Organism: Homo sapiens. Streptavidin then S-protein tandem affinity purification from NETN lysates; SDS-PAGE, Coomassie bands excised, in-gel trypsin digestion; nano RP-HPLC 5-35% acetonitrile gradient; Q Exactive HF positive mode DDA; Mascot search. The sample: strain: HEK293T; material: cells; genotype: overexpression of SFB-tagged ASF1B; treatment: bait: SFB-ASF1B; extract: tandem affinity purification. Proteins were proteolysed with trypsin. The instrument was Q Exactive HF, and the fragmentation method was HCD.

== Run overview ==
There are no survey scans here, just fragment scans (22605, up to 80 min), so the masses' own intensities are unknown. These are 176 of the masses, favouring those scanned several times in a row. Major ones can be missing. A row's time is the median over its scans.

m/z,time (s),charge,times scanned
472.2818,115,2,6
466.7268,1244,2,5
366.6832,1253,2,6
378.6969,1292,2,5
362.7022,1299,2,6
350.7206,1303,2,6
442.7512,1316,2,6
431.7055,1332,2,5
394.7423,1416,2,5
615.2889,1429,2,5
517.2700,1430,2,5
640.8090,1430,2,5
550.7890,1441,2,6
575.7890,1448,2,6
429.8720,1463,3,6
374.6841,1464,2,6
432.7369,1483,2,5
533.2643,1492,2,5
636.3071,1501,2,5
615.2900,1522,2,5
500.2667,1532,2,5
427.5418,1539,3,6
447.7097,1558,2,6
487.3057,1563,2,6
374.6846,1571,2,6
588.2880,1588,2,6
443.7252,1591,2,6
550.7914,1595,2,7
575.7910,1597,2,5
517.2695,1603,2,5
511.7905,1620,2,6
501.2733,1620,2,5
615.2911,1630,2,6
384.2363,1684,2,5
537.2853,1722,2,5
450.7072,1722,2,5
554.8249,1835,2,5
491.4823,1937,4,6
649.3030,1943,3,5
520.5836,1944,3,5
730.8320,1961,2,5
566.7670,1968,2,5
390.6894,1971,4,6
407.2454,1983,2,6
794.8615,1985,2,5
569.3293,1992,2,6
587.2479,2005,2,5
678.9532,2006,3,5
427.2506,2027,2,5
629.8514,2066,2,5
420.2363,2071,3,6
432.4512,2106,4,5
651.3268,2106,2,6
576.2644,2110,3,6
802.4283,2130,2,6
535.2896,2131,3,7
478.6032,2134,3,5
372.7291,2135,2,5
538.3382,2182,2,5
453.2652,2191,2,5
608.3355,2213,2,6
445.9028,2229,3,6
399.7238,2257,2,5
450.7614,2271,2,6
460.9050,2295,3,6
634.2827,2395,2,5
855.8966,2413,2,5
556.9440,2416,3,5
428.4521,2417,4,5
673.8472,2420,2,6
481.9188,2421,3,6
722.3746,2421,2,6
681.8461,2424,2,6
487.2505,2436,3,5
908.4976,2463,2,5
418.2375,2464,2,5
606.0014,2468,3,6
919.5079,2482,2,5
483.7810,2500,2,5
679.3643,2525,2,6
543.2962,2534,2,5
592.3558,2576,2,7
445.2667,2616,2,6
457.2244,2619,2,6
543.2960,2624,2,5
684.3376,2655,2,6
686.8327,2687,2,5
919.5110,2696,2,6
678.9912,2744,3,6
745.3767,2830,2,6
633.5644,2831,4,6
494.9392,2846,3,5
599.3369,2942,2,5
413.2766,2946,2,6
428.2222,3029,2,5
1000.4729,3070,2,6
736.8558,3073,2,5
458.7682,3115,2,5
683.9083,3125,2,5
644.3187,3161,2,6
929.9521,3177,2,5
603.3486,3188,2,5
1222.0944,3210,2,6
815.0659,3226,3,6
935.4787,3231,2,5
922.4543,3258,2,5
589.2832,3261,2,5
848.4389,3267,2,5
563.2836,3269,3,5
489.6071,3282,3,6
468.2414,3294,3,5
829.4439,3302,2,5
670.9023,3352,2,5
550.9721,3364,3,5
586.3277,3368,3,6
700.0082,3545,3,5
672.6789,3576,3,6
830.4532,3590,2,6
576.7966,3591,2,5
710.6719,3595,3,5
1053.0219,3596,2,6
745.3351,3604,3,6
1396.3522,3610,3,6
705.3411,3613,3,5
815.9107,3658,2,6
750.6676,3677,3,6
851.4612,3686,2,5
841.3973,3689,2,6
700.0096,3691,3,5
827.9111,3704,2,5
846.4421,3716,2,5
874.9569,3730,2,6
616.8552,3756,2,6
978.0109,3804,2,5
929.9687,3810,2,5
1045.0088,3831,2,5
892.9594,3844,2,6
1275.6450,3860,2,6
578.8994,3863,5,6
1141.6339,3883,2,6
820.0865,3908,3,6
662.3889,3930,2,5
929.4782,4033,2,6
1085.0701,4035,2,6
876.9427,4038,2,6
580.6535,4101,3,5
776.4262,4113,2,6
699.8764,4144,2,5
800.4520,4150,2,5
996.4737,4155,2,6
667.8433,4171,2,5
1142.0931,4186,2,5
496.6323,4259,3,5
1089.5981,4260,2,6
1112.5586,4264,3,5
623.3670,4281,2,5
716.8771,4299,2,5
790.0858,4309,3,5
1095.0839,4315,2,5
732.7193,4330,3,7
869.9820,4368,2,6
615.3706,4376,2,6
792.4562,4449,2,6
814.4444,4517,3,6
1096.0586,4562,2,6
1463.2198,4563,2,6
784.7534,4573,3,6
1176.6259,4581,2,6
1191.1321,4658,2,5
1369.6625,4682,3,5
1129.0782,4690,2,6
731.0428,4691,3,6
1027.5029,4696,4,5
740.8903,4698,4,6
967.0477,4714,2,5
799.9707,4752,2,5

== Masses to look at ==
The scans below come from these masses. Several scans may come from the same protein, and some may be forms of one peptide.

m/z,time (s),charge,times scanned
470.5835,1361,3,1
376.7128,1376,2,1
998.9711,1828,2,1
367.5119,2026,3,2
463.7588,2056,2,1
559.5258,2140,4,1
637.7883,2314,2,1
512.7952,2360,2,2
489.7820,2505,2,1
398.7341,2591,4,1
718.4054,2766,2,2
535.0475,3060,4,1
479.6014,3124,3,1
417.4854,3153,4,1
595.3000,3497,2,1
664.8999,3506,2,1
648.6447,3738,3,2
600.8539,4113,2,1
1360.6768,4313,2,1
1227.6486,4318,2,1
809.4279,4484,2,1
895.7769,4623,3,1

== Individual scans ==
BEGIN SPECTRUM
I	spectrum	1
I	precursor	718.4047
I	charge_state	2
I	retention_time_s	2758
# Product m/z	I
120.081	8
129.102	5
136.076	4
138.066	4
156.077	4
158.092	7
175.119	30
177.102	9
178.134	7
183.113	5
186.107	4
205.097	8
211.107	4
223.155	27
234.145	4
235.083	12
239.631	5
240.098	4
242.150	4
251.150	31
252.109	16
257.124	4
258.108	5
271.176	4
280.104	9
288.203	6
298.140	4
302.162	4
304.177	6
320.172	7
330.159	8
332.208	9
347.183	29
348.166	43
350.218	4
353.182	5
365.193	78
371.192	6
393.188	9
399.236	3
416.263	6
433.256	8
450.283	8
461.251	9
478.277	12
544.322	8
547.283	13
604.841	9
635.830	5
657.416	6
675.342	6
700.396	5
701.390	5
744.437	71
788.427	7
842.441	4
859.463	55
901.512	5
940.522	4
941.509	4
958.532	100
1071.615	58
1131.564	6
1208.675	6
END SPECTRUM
Leading candidate: LNHLVDSLQQLR
Match confidence: 0.99
Peaks accounted for: 175.119 y1, 288.203 y2, 416.263 y3, 544.322 y4, 744.437 y6, 859.463 y7, 958.532 y8, 1071.615 y9, 1208.675 y10, 604.841 y10++, 365.193 b3, 478.277 b4, 158.092 y1-NH3, 271.176 y2-NH3, 399.236 y3-NH3, 842.441 y7-NH3, 940.522 y8-H2O, 941.509 y8-NH3, 211.107 b2-NH3, 347.183 b3-H2O, 348.166 b3-NH3, 461.251 b4-NH3, 675.342 b6-NH3, 450.283 a4, 223.155 int(HL-CO), 242.150 int(LQ), 251.150 int(HL), 252.109 int(NH), 257.124 int(QQ), 350.218 int(HLV)

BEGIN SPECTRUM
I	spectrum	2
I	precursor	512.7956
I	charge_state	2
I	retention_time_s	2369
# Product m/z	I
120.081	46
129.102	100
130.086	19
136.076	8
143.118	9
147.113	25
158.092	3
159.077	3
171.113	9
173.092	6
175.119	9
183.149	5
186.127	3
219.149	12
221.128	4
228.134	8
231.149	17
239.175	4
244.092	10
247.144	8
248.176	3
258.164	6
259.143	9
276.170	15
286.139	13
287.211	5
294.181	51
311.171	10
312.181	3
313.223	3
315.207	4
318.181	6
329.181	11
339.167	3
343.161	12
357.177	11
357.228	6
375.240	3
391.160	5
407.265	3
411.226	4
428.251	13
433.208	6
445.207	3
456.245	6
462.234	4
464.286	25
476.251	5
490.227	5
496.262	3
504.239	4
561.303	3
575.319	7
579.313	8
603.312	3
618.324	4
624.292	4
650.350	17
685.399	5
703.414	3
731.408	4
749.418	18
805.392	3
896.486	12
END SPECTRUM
Leading candidate: KFVADGIFK
Match confidence: 0.99
Peaks accounted for: 147.113 y1, 294.181 y2, 407.265 y3, 464.286 y4, 579.313 y5, 650.350 y6, 749.418 y7, 896.486 y8, 276.170 b2, 375.240 b3, 561.303 b5, 618.324 b6, 731.408 b7, 129.102 y1-H2O, 130.086 y1-NH3, 259.143 b2-NH3, 357.228 b3-H2O, 248.176 a2, 703.414 a7, 143.118 int(VA-CO), 171.113 int(VA), 219.149 int(FV-CO), 244.092 int(ADG), 247.144 int(FV), 286.139 int(VAD), 318.181 int(FVA), 343.161 int(VADG), 357.177 int(ADGI), 433.208 int(FVAD), 120.081 imm. F

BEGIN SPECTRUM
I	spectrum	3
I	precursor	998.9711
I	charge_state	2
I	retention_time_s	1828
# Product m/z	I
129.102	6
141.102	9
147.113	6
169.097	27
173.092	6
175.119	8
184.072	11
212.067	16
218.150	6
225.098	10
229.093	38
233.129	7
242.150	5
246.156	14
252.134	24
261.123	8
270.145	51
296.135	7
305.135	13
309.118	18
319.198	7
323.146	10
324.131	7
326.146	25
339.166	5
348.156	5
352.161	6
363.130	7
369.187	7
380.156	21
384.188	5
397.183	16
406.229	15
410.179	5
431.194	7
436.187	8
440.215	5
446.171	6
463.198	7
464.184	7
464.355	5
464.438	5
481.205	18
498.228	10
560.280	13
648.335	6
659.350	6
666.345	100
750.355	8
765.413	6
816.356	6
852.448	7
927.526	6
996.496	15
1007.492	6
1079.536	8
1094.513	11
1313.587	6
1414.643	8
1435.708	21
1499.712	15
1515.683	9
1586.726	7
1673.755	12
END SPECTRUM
Leading candidate: NNPATPSTAM(+15.99)GSSVPYSTAK
Match confidence: 0.99
Peaks accounted for: 147.113 y1, 218.150 y2, 319.198 y3, 406.229 y4, 666.345 y6, 765.413 y7, 852.448 y8, 996.496 y10, 1499.712 y15, 750.355 y15++, 229.093 b2, 326.146 b3, 397.183 b4, 498.228 b5, 129.102 y1-H2O, 648.335 y6-H2O, 1079.536 y11-CH4SO, 1435.708 y15-CH4SO, 212.067 b2-NH3, 309.118 b3-NH3, 380.156 b4-NH3, 481.205 b5-NH3, 1313.587 b14-H2O, 369.187 a4, 141.102 int(PA-CO), 169.097 int(PA), 173.092 int(AT), 233.129 int(PY-CO), 252.134 int(PAT-H2O), 261.123 int(PY), 270.145 int(PAT), 348.156 int(PYS), 363.130 int(AM(+15.99)GS), 384.188 int(NPAT)

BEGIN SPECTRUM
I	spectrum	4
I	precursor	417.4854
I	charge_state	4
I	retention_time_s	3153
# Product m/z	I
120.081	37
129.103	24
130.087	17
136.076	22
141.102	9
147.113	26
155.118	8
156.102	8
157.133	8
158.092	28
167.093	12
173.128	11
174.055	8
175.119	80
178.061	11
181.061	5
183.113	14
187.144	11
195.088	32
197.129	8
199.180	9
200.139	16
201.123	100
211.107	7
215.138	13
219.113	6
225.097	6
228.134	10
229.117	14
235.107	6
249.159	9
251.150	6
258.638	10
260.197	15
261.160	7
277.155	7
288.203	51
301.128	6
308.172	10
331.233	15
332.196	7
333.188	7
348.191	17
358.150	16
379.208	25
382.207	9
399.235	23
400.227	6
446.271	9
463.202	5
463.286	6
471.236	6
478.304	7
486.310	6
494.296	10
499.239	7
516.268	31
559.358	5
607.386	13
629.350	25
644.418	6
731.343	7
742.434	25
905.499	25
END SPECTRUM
Leading candidate: VQNLLGHYLIHGFR
Match confidence: 0.99
Peaks accounted for: 175.119 y1, 379.208 y3, 516.268 y4, 258.638 y4++, 629.350 y5, 742.434 y6, 905.499 y7, 348.191 y8+++, 228.134 b2, 158.092 y1-NH3, 499.239 y4-NH3, 211.107 b2-NH3, 200.139 a2, 308.172 int(LGH), 358.150 int(GHY), 471.236 int(LGHY), 120.081 imm. F, 136.076 imm. Y

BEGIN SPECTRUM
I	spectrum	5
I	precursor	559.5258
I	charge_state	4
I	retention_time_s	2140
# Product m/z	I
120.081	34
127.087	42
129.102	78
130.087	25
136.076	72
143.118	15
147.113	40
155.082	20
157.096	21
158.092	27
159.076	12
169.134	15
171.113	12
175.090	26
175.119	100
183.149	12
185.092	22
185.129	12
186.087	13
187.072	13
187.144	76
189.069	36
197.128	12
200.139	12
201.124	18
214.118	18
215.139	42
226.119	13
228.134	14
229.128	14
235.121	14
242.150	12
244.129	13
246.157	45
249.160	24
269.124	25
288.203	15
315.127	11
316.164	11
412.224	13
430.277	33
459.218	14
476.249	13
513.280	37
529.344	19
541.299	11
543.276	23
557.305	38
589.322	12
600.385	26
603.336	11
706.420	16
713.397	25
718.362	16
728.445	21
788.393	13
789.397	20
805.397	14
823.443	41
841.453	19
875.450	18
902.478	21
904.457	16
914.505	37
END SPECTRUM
Leading candidate: MGVSPGNPVDSHAYPHIQNSK
Match confidence: 0.90
Peaks accounted for: 147.113 y1, 476.249 y4, 823.443 y7, 412.224 y7++, 189.069 b2, 129.102 y1-H2O, 130.087 y1-NH3, 459.218 y4-NH3, 136.076 imm. Y

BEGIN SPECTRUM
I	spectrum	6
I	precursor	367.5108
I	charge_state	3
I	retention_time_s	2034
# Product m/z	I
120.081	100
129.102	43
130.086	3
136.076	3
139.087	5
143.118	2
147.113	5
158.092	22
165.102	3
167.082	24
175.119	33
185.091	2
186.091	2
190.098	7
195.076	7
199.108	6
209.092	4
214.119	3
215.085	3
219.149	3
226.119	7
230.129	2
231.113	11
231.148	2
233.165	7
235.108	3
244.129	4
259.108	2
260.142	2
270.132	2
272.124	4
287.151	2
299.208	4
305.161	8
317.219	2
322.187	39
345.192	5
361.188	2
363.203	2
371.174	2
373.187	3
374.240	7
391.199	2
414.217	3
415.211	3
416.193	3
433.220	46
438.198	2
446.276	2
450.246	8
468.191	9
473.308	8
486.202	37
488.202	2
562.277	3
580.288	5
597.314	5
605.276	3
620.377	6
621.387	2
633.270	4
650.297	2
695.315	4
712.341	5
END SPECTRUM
Leading candidate: EMKDFQFR
Match confidence: 0.99
Peaks accounted for: 175.119 y1, 322.187 y2, 450.246 y3, 597.314 y4, 712.341 y5, 158.092 y1-NH3, 305.161 y2-NH3, 433.220 y3-NH3, 580.288 y4-NH3, 695.315 y5-NH3, 371.174 b3-H2O, 186.091 b3-H2O++, 486.202 b4-H2O, 633.270 b5-H2O, 361.188 a3, 244.129 int(KD), 260.142 int(MK), 391.199 int(KDF), 120.081 imm. F

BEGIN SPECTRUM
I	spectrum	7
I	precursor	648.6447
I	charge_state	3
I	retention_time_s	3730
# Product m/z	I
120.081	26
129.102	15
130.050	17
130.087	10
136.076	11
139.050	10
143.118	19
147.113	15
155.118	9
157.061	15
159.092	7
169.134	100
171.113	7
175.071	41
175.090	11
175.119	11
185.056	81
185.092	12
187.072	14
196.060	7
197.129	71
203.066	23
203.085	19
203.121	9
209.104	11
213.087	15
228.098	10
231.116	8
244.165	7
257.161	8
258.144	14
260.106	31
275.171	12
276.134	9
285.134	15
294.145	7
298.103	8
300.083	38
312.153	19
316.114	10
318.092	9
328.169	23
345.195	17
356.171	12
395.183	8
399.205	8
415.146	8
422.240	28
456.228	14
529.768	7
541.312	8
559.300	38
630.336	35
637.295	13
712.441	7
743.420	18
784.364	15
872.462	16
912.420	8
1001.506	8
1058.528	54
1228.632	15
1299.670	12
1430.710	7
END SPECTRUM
Leading candidate: DSDPVMAGIGEEIAHFQK
Match confidence: 0.99
Peaks accounted for: 147.113 y1, 275.171 y2, 422.240 y3, 559.300 y4, 630.336 y5, 743.420 y6, 872.462 y7, 1001.506 y8, 1058.528 y9, 529.768 y9++, 1228.632 y11, 1299.670 y12, 1430.710 y13, 203.066 b2, 318.092 b3, 415.146 b4, 129.102 y1-H2O, 130.087 y1-NH3, 257.161 y2-H2O, 258.144 y2-NH3, 185.056 b2-H2O, 300.083 b3-H2O, 175.071 a2, 143.118 int(GI-CO), 169.134 int(PV-CO), 171.113 int(GI), 175.090 int(MA-CO), 185.092 int(DP-CO), 187.072 int(GE), 197.129 int(PV), 203.085 int(MA), 203.121 int(VM-CO), 209.104 int(AH), 213.087 int(DP), 231.116 int(VM), 260.106 int(MAG), 276.134 int(FQ), 285.134 int(HF), 298.103 int(GEE-H2O), 312.153 int(DPV), 316.114 int(GEE), 328.169 int(PVM), 356.171 int(AHF), 399.205 int(PVMA), 456.228 int(PVMAG), 120.081 imm. F

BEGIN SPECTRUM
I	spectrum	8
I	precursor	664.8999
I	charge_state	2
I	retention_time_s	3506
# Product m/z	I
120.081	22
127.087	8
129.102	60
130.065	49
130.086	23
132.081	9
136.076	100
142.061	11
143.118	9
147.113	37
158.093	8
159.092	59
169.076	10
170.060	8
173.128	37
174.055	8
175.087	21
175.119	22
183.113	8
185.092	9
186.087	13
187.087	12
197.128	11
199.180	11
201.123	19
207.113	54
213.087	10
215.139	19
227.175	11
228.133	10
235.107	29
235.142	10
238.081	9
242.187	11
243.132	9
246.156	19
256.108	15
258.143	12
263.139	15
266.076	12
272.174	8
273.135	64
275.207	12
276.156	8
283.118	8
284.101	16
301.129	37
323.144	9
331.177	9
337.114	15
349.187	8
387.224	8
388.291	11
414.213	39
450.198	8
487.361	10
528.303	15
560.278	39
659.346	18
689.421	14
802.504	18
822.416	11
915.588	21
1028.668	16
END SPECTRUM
Leading candidate: NWLLLSDVLKK
Match confidence: 0.99
Peaks accounted for: 147.113 y1, 275.207 y2, 388.291 y3, 487.361 y4, 689.421 y6, 802.504 y7, 915.588 y8, 1028.668 y9, 301.129 b2, 414.213 b3, 129.102 y1-H2O, 130.086 y1-NH3, 283.118 b2-H2O, 284.101 b2-NH3, 273.135 a2, 159.092 imm. W

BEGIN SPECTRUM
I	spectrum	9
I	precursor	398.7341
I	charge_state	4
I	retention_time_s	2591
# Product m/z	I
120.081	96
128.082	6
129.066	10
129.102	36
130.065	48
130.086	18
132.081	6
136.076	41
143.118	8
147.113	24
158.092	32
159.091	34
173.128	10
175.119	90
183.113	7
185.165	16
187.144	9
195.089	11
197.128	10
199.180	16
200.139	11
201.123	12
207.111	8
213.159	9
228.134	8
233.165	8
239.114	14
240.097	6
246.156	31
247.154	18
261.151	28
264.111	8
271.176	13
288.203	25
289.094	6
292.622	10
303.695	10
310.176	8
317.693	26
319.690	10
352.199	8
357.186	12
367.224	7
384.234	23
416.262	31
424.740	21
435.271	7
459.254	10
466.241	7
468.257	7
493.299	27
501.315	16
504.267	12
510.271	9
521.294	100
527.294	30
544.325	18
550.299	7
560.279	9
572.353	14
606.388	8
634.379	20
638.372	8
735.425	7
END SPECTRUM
Compared with scan 1, the neutral mass is about 156.11 Da heavier. The peaks in common include scan 1's y1, y2, y3 and y4. Shifted by that mass: scan 1's b3 to 521.294 (b4 here), b4 to 634.379 (b5 here).
Leading candidate: RLNHLVDSLQQLR
Match confidence: 0.99
Peaks accounted for: 175.119 y1, 288.203 y2, 416.262 y3, 544.325 y4, 384.234 b3, 521.294 b4, 261.151 b4++, 634.379 b5, 317.693 b5++, 367.224 b6++, 424.740 b7++, 468.257 b8++, 158.092 y1-NH3, 271.176 y2-NH3, 527.294 y4-NH3, 504.267 b4-NH3, 459.254 b8-H2O++, 493.299 a4, 173.128 int(SL-CO), 183.113 int(SL-H2O), 185.165 int(LV-CO), 200.139 int(LN-CO), 201.123 int(SL), 213.159 int(LV), 228.134 int(LN)

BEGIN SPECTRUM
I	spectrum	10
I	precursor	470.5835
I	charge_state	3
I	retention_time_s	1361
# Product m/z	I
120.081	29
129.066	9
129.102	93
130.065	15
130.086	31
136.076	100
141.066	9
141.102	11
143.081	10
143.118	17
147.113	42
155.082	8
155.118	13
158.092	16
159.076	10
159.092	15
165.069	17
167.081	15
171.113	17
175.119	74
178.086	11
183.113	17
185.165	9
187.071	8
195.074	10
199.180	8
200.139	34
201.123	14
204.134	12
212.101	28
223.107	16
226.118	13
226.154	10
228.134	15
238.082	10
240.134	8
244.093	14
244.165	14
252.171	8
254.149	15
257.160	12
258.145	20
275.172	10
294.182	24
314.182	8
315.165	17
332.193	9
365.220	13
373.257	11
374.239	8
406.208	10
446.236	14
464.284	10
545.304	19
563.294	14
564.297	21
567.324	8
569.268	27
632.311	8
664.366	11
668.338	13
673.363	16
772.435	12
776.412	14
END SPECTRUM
Leading candidate: NLKPNPNWNQGK
Match confidence: 0.99
Peaks accounted for: 147.113 y1, 204.134 y2, 332.193 y3, 446.236 y4, 632.311 y5, 228.134 b2, 567.324 b5, 129.102 y1-H2O, 130.086 y1-NH3, 314.182 y3-H2O, 315.165 y3-NH3, 200.139 a2, 159.092 imm. W

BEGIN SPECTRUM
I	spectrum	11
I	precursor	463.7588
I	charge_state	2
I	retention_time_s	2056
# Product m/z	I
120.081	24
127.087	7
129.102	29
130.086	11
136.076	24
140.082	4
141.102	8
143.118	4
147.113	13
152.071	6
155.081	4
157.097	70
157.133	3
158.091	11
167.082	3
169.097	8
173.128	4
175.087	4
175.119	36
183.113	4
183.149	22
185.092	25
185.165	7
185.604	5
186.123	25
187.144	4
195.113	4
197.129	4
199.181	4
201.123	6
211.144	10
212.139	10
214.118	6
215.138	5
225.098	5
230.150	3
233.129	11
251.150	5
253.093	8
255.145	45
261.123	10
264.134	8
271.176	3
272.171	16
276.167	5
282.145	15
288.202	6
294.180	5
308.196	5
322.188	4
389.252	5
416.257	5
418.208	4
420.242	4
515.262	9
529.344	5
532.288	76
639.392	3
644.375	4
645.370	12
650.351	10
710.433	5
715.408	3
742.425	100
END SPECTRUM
Leading candidate: SPPIPYPR
Match confidence: 0.99
Peaks accounted for: 175.119 y1, 272.171 y2, 532.288 y4, 645.370 y5, 742.425 y6, 420.242 y7++, 185.092 b2, 282.145 b3, 158.091 y1-NH3, 255.145 y2-NH3, 418.208 y3-NH3, 515.262 y4-NH3, 167.082 b2-H2O, 264.134 b3-H2O, 157.097 a2, 183.149 int(PI-CO), 195.113 int(PP), 211.144 int(PI), 233.129 int(PY-CO), 261.123 int(PY), 308.196 int(PPI), 136.076 imm. Y

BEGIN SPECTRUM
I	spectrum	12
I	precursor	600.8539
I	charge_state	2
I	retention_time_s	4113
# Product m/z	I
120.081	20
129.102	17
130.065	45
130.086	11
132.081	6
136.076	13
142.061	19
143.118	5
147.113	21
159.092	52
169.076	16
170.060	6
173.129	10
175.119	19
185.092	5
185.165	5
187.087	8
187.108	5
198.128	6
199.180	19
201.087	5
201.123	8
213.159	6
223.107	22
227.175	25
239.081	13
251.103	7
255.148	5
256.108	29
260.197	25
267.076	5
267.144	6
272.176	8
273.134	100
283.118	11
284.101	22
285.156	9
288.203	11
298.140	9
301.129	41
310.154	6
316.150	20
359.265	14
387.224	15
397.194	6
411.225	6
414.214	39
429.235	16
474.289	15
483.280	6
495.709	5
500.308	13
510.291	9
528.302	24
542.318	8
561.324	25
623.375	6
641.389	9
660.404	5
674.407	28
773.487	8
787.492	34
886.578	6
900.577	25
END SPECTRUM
Against scan 8, the neutral mass is about 128.09 Da lighter. Recurring here: that scan's b2, b3 and y1. Shifted by that mass: scan 8's y3 to 260.197 (y2 here), y4 to 359.265 (y3 here), y6 to 561.324 (y5 here), y7 to 674.407 (y6 here), y8 to 787.492 (y7 here).
Leading candidate: NWLLLSDVLK
Match confidence: 0.99
Peaks accounted for: 147.113 y1, 260.197 y2, 359.265 y3, 474.289 y4, 561.324 y5, 674.407 y6, 787.492 y7, 900.577 y8, 301.129 b2, 414.214 b3, 129.102 y1-H2O, 130.086 y1-NH3, 283.118 b2-H2O, 284.101 b2-NH3, 273.134 a2, 173.129 int(LS-CO), 185.165 int(VL-CO), 199.180 int(LL-CO), 201.123 int(LS), 213.159 int(VL), 227.175 int(LL), 298.140 int(LSD-H2O), 316.150 int(LSD), 429.235 int(LLSD), 159.092 imm. W

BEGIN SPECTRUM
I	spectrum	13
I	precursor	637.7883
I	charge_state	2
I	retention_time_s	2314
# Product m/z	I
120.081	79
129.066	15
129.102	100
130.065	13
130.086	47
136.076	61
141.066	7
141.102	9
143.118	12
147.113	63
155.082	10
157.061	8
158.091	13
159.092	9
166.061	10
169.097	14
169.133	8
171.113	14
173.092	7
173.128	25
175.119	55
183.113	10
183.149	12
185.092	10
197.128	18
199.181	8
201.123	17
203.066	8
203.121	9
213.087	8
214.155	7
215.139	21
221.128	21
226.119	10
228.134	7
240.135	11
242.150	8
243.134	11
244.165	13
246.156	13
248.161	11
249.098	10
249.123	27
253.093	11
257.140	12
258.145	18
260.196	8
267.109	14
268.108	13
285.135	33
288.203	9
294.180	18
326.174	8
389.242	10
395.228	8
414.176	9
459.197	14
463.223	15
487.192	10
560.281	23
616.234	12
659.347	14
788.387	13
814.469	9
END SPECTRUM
Leading candidate: SDFHETYTFK
Match confidence: 0.99
Peaks accounted for: 147.113 y1, 294.180 y2, 395.228 y3, 788.387 y6, 463.223 y7++, 203.066 b2, 487.192 b4, 616.234 b5, 129.102 y1-H2O, 130.086 y1-NH3, 459.197 a4, 414.176 int(FHE), 120.081 imm. F, 136.076 imm. Y

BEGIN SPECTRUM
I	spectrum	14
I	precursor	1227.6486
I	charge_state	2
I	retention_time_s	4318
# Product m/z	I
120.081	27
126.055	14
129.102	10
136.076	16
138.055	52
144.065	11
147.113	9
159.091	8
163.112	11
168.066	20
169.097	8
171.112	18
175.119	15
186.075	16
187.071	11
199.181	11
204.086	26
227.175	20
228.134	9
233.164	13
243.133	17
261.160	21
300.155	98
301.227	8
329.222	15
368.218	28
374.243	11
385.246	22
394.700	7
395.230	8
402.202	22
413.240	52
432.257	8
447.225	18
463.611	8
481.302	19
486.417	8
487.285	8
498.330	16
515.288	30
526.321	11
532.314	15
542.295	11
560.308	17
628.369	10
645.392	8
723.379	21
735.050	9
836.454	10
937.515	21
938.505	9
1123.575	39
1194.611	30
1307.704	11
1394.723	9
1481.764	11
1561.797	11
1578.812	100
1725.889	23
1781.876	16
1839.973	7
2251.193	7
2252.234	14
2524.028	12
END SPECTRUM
Leading candidate: LGELLFPSSLAGETLGSFSGLR with O-linked sugar of composition HexNAc1 (+203.079 Da) (unlocalised)
Match confidence: 0.90
Peaks accounted for: 175.119 y1, 432.257 y4, 723.379 y7, 937.515 y9, 1123.575 y11, 1194.611 y12, 1307.704 y13, 1394.723 y14, 1481.764 y15, 1578.812 y16, 1725.889 y17, 171.112 b2, 300.155 b3, 413.240 b4, 526.321 b5, 1561.797 y16-NH3, 395.230 b4-H2O, 385.246 a4, 498.330 a5, 138.055 ox HexNAc fragment, 144.065 ox HexNAc fragment, 168.066 ox HexNAc-2H2O, 186.075 ox HexNAc-H2O, 204.086 ox HexNAc, 2251.193 Y0, 187.071 int(GE), 199.181 int(LL-CO), 227.175 int(LL), 233.164 int(LF-CO), 243.133 int(EL), 261.160 int(LF), 374.243 int(LLF), 120.081 imm. F

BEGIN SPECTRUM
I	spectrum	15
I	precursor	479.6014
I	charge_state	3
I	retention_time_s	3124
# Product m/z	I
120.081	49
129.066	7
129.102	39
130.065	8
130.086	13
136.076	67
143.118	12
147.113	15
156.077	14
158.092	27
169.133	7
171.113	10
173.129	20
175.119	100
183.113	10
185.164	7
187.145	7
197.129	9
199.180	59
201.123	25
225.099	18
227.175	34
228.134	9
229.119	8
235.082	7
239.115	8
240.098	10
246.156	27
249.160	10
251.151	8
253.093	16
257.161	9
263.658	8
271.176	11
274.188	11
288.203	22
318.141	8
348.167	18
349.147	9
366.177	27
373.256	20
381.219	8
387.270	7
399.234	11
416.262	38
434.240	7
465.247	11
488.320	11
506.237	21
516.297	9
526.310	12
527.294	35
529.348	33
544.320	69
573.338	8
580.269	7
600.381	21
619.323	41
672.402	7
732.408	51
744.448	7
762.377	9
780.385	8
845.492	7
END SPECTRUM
Relative to scan 1, this peptide measures about 0.99 Da heavier. The peaks in common include that scan's y1, y2, y3 and y4. Shifted by that mass: that scan's b3 to 366.177.
Leading candidate: LN(+0.98)HLVDSLQQLR
Match confidence: 0.95
Peaks accounted for: 175.119 y1, 288.203 y2, 416.262 y3, 544.320 y4, 229.119 b2, 366.177 b3, 780.385 b7, 158.092 y1-NH3, 271.176 y2-NH3, 399.234 y3-NH3, 526.310 y4-H2O, 527.294 y4-NH3, 348.167 b3-H2O, 349.147 b3-NH3, 762.377 b7-H2O, 201.123 a2, 465.247 int(N(+0.98)HLV)

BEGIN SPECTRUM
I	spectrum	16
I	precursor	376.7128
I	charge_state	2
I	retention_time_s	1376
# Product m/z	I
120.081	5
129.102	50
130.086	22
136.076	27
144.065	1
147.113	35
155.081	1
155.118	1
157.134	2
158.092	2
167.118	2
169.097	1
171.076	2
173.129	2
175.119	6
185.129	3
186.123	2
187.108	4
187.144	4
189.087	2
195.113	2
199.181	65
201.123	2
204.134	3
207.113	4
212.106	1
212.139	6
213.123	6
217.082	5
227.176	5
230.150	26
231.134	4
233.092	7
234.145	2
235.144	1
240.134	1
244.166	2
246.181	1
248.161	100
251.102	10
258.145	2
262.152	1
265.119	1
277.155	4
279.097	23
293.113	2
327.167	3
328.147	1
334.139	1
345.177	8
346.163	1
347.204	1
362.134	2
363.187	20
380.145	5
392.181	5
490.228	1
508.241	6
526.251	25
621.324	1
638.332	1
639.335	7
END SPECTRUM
Leading candidate: not identified

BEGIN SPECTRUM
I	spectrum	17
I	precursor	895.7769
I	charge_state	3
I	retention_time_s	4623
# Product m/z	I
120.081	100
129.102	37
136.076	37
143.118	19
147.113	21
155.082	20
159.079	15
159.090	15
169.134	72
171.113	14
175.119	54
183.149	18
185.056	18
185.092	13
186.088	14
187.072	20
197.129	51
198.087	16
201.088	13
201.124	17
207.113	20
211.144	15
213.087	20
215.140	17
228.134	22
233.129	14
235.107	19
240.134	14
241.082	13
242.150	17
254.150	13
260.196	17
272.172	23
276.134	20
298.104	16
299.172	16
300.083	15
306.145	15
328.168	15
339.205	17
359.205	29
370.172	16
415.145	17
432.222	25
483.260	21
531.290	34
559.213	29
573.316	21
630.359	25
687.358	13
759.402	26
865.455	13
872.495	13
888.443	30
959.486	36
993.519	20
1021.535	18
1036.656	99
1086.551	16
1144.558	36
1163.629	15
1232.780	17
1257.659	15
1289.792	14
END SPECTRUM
Compared with scan 7, this peptide measures about 741.40 Da heavier. Recurring here: scan 7's b4 and y1. Shifted by that mass: scan 7's y3 to 1163.629 (y9 here).
Leading candidate: DSDPVMAGIGEEIAHFQKELEELK
Match confidence: 0.60
Peaks accounted for: 147.113 y1, 260.196 y2, 1163.629 y9, 1086.551 y19++, 415.145 b4, 129.102 y1-H2O, 573.316 y9-H2O++, 185.056 b2-H2O, 300.083 b3-H2O, 120.081 imm. F

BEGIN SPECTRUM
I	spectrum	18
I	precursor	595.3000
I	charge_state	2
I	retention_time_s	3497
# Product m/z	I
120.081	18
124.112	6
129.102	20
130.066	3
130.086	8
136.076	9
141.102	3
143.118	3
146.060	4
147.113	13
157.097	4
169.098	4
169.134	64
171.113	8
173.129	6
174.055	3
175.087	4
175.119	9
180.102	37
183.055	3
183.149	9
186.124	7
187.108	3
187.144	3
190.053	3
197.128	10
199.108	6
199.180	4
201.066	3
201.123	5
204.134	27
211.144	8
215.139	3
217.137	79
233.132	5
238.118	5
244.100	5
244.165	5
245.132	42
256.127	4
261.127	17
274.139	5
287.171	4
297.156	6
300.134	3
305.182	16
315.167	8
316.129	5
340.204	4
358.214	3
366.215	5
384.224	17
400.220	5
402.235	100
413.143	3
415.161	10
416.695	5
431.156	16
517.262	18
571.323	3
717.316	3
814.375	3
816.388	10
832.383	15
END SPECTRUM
Leading candidate: IMLPW(+31.99)DPTGK
Match confidence: 0.90
Peaks accounted for: 147.113 y1, 204.134 y2, 305.182 y3, 402.235 y4, 517.262 y5, 832.383 y7, 416.695 y7++, 245.132 b2, 358.214 b3, 129.102 y1-H2O, 130.086 y1-NH3, 186.124 y2-H2O, 187.108 y2-NH3, 287.171 y3-H2O, 384.224 y4-H2O, 717.316 y6-H2O, 814.375 y7-H2O, 340.204 b3-H2O, 217.137 a2, 171.113 int(PT-CO), 183.149 int(LP-CO), 199.108 int(PT), 211.144 int(LP), 238.118 int(PTG-H2O), 256.127 int(PTG), 316.129 int(PW(+31.99)), 431.156 int(PW(+31.99)D)

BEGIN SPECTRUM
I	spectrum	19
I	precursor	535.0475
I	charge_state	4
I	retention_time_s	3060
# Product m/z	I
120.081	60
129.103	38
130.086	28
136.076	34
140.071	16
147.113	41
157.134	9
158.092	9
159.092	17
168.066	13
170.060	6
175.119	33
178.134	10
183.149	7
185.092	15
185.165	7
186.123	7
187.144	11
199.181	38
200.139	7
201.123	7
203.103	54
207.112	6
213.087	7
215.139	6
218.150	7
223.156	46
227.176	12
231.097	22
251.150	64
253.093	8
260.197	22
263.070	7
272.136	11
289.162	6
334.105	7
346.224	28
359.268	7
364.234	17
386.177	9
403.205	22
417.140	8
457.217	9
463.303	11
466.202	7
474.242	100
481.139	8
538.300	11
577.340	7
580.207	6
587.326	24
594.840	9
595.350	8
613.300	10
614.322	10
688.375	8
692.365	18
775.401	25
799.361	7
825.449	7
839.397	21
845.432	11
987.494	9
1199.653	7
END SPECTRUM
Leading candidate: HLLVPERETLFNTLANNR
Match confidence: 0.99
Peaks accounted for: 175.119 y1, 289.162 y2, 403.205 y3, 474.242 y4, 587.326 y5, 688.375 y6, 251.150 b2, 364.234 b3, 463.303 b4, 538.300 b9++, 594.840 b10++, 158.092 y1-NH3, 272.136 y2-NH3, 386.177 y3-NH3, 457.217 y4-NH3, 346.224 b3-H2O, 223.156 a2, 187.144 int(TL-CO), 199.181 int(LL-CO), 203.103 int(ET-CO), 213.087 int(ET-H2O), 215.139 int(TL), 227.176 int(LL), 231.097 int(ET), 120.081 imm. F

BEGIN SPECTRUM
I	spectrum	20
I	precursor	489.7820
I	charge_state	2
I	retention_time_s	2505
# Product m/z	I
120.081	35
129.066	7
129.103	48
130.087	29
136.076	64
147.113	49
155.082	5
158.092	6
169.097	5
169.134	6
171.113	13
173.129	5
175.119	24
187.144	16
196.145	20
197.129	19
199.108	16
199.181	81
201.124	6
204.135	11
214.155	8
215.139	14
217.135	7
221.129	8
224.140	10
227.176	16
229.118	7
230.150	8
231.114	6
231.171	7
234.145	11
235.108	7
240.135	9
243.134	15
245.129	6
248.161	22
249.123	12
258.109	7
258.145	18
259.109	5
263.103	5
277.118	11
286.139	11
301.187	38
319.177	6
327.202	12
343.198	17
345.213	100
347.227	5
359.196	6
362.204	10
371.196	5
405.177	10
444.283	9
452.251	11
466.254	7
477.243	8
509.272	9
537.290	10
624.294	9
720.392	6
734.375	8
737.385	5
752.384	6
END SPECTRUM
Leading candidate: IIQ(+0.98)EFLSK
Match confidence: 0.95
Peaks accounted for: 147.113 y1, 234.145 y2, 347.227 y3, 752.384 y6, 227.176 b2, 129.103 y1-H2O, 130.087 y1-NH3, 734.375 y6-H2O, 199.181 a2, 120.081 imm. F

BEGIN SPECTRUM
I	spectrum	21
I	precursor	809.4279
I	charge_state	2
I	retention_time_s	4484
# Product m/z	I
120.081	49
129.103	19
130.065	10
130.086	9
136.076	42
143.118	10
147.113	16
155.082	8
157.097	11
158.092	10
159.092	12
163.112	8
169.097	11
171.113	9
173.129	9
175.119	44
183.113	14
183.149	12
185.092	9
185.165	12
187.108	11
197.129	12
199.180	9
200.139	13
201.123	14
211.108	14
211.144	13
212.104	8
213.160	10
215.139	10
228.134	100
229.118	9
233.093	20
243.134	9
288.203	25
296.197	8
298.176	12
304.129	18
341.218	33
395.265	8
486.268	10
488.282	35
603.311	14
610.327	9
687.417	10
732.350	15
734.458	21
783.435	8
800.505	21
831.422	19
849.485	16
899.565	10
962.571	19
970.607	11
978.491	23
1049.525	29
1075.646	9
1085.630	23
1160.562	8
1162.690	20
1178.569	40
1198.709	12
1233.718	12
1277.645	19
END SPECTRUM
Leading candidate: LNLVEAFVEDAELR
Match confidence: 0.99
Peaks accounted for: 175.119 y1, 288.203 y2, 488.282 y4, 603.311 y5, 732.350 y6, 831.422 y7, 978.491 y8, 1049.525 y9, 1178.569 y10, 1277.645 y11, 228.134 b2, 341.218 b3, 158.092 y1-NH3, 1160.562 y10-H2O, 211.108 b2-NH3, 200.139 a2, 185.165 int(LV-CO), 201.123 int(VE-CO), 213.160 int(LV), 215.139 int(EL-CO), 229.118 int(VE), 243.134 int(EL), 120.081 imm. F

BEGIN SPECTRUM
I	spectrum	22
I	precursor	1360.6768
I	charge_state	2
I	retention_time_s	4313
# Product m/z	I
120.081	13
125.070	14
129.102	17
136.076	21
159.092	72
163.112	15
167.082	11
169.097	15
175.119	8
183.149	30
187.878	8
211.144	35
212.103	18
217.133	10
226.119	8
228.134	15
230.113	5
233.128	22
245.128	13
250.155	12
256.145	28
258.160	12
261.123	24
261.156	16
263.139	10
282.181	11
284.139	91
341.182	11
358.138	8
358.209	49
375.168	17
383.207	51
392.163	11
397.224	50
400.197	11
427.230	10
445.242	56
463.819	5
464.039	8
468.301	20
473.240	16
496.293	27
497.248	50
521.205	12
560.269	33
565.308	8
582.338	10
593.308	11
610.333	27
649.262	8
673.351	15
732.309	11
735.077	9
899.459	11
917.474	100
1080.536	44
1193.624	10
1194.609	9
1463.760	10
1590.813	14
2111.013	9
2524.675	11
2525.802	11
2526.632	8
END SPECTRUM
Leading candidate: LPWVNPYMEGATPAIYPFLDSPNK
Match confidence: 0.99
Peaks accounted for: 261.156 y2, 358.209 y3, 445.242 y4, 560.269 y5, 673.351 y6, 917.474 y8, 1080.536 y9, 1193.624 y10, 1590.813 y15, 2111.013 y19, 211.144 b2, 397.224 b3, 496.293 b4, 610.333 b5, 129.102 y1-H2O, 341.182 y3-NH3, 427.230 y4-H2O, 899.459 y8-H2O, 593.308 b5-NH3, 183.149 a2, 582.338 a5, 169.097 int(PA), 212.103 int(NP), 217.133 int(PF-CO), 230.113 int(GAT), 233.128 int(PY-CO), 245.128 int(PF), 256.145 int(PW-CO), 261.123 int(PY), 282.181 int(PAI), 284.139 int(PW), 375.168 int(NPY), 383.207 int(PWV), 392.163 int(PYM), 400.197 int(WVN), 473.240 int(PFLD), 497.248 int(PWVN), 521.205 int(PYME), 649.262 int(PYMEGA), 120.081 imm. F, 136.076 imm. Y, 159.092 imm. W

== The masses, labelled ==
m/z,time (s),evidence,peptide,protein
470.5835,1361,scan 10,NLKPNPNWNQGK,BCOR
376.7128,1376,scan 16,not assigned,-
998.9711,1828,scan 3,NNPATPSTAM(+15.99)GSSVPYSTAK,NUP214
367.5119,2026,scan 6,EMKDFQFR,NUP214
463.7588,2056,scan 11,SPPIPYPR,BCOR
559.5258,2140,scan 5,MGVSPGNPVDSHAYPHIQNSK,BCOR
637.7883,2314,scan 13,SDFHETYTFK,BCOR
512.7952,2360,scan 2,KFVADGIFK,RPS3
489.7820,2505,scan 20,IIQ(+0.98)EFLSK,MSH2
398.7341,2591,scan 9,RLNHLVDSLQQLR,NUP214
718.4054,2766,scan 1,LNHLVDSLQQLR,NUP214
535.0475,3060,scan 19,HLLVPERETLFNTLANNR,NUP214
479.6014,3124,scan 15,LN(+0.98)HLVDSLQQLR,NUP214
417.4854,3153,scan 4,VQNLLGHYLIHGFR,WDR6
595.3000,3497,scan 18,IMLPW(+31.99)DPTGK,RPS3
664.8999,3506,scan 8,NWLLLSDVLKK,BCOR
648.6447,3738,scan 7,DSDPVMAGIGEEIAHFQK,NUP214
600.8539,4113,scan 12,NWLLLSDVLK,BCOR
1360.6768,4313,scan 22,LPWVNPYMEGATPAIYPFLDSPNK,BCOR
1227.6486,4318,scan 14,LGELLFPSSLAGETLGSFSGLR with O-linked sugar of composition HexNAc1 (+203.079 Da) (unlocalised),NUP214
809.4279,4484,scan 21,LNLVEAFVEDAELR,MSH2
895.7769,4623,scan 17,DSDPVMAGIGEEIAHFQKELEELK (uncertain),"NUP214, if the peptide is right"

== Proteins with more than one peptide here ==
- Scans 1, 3, 6, 7, 9, 14, 15 and 19: 7 peptides of Nuclear pore complex protein Nup214 (NUP214, P35658). These scans cover residues 13-20, 698-715, 848-865, 874-886, 1130-1149 and 1317-1338 of its 2090 residues. Scan 17 may belong here too.
- Scans 2 and 18: 2 peptides of Small ribosomal subunit protein uS3 (RPS3, P23396). These scans cover residues 10-18 and 188-197 of its 243 residues.
- Scans 5, 8, 10, 11, 12, 13 and 22: 7 peptides of BCL-6 corepressor (BCOR, Q6W2J9). These scans cover residues 189-212, 291-311, 648-655, 784-795, 863-872 and 1662-1672 of its 1755 residues.
- Scans 20 and 21: 2 peptides of DNA mismatch repair protein Msh2 (MSH2, P43246). These scans cover residues 360-373 and 883-890 of its 934 residues.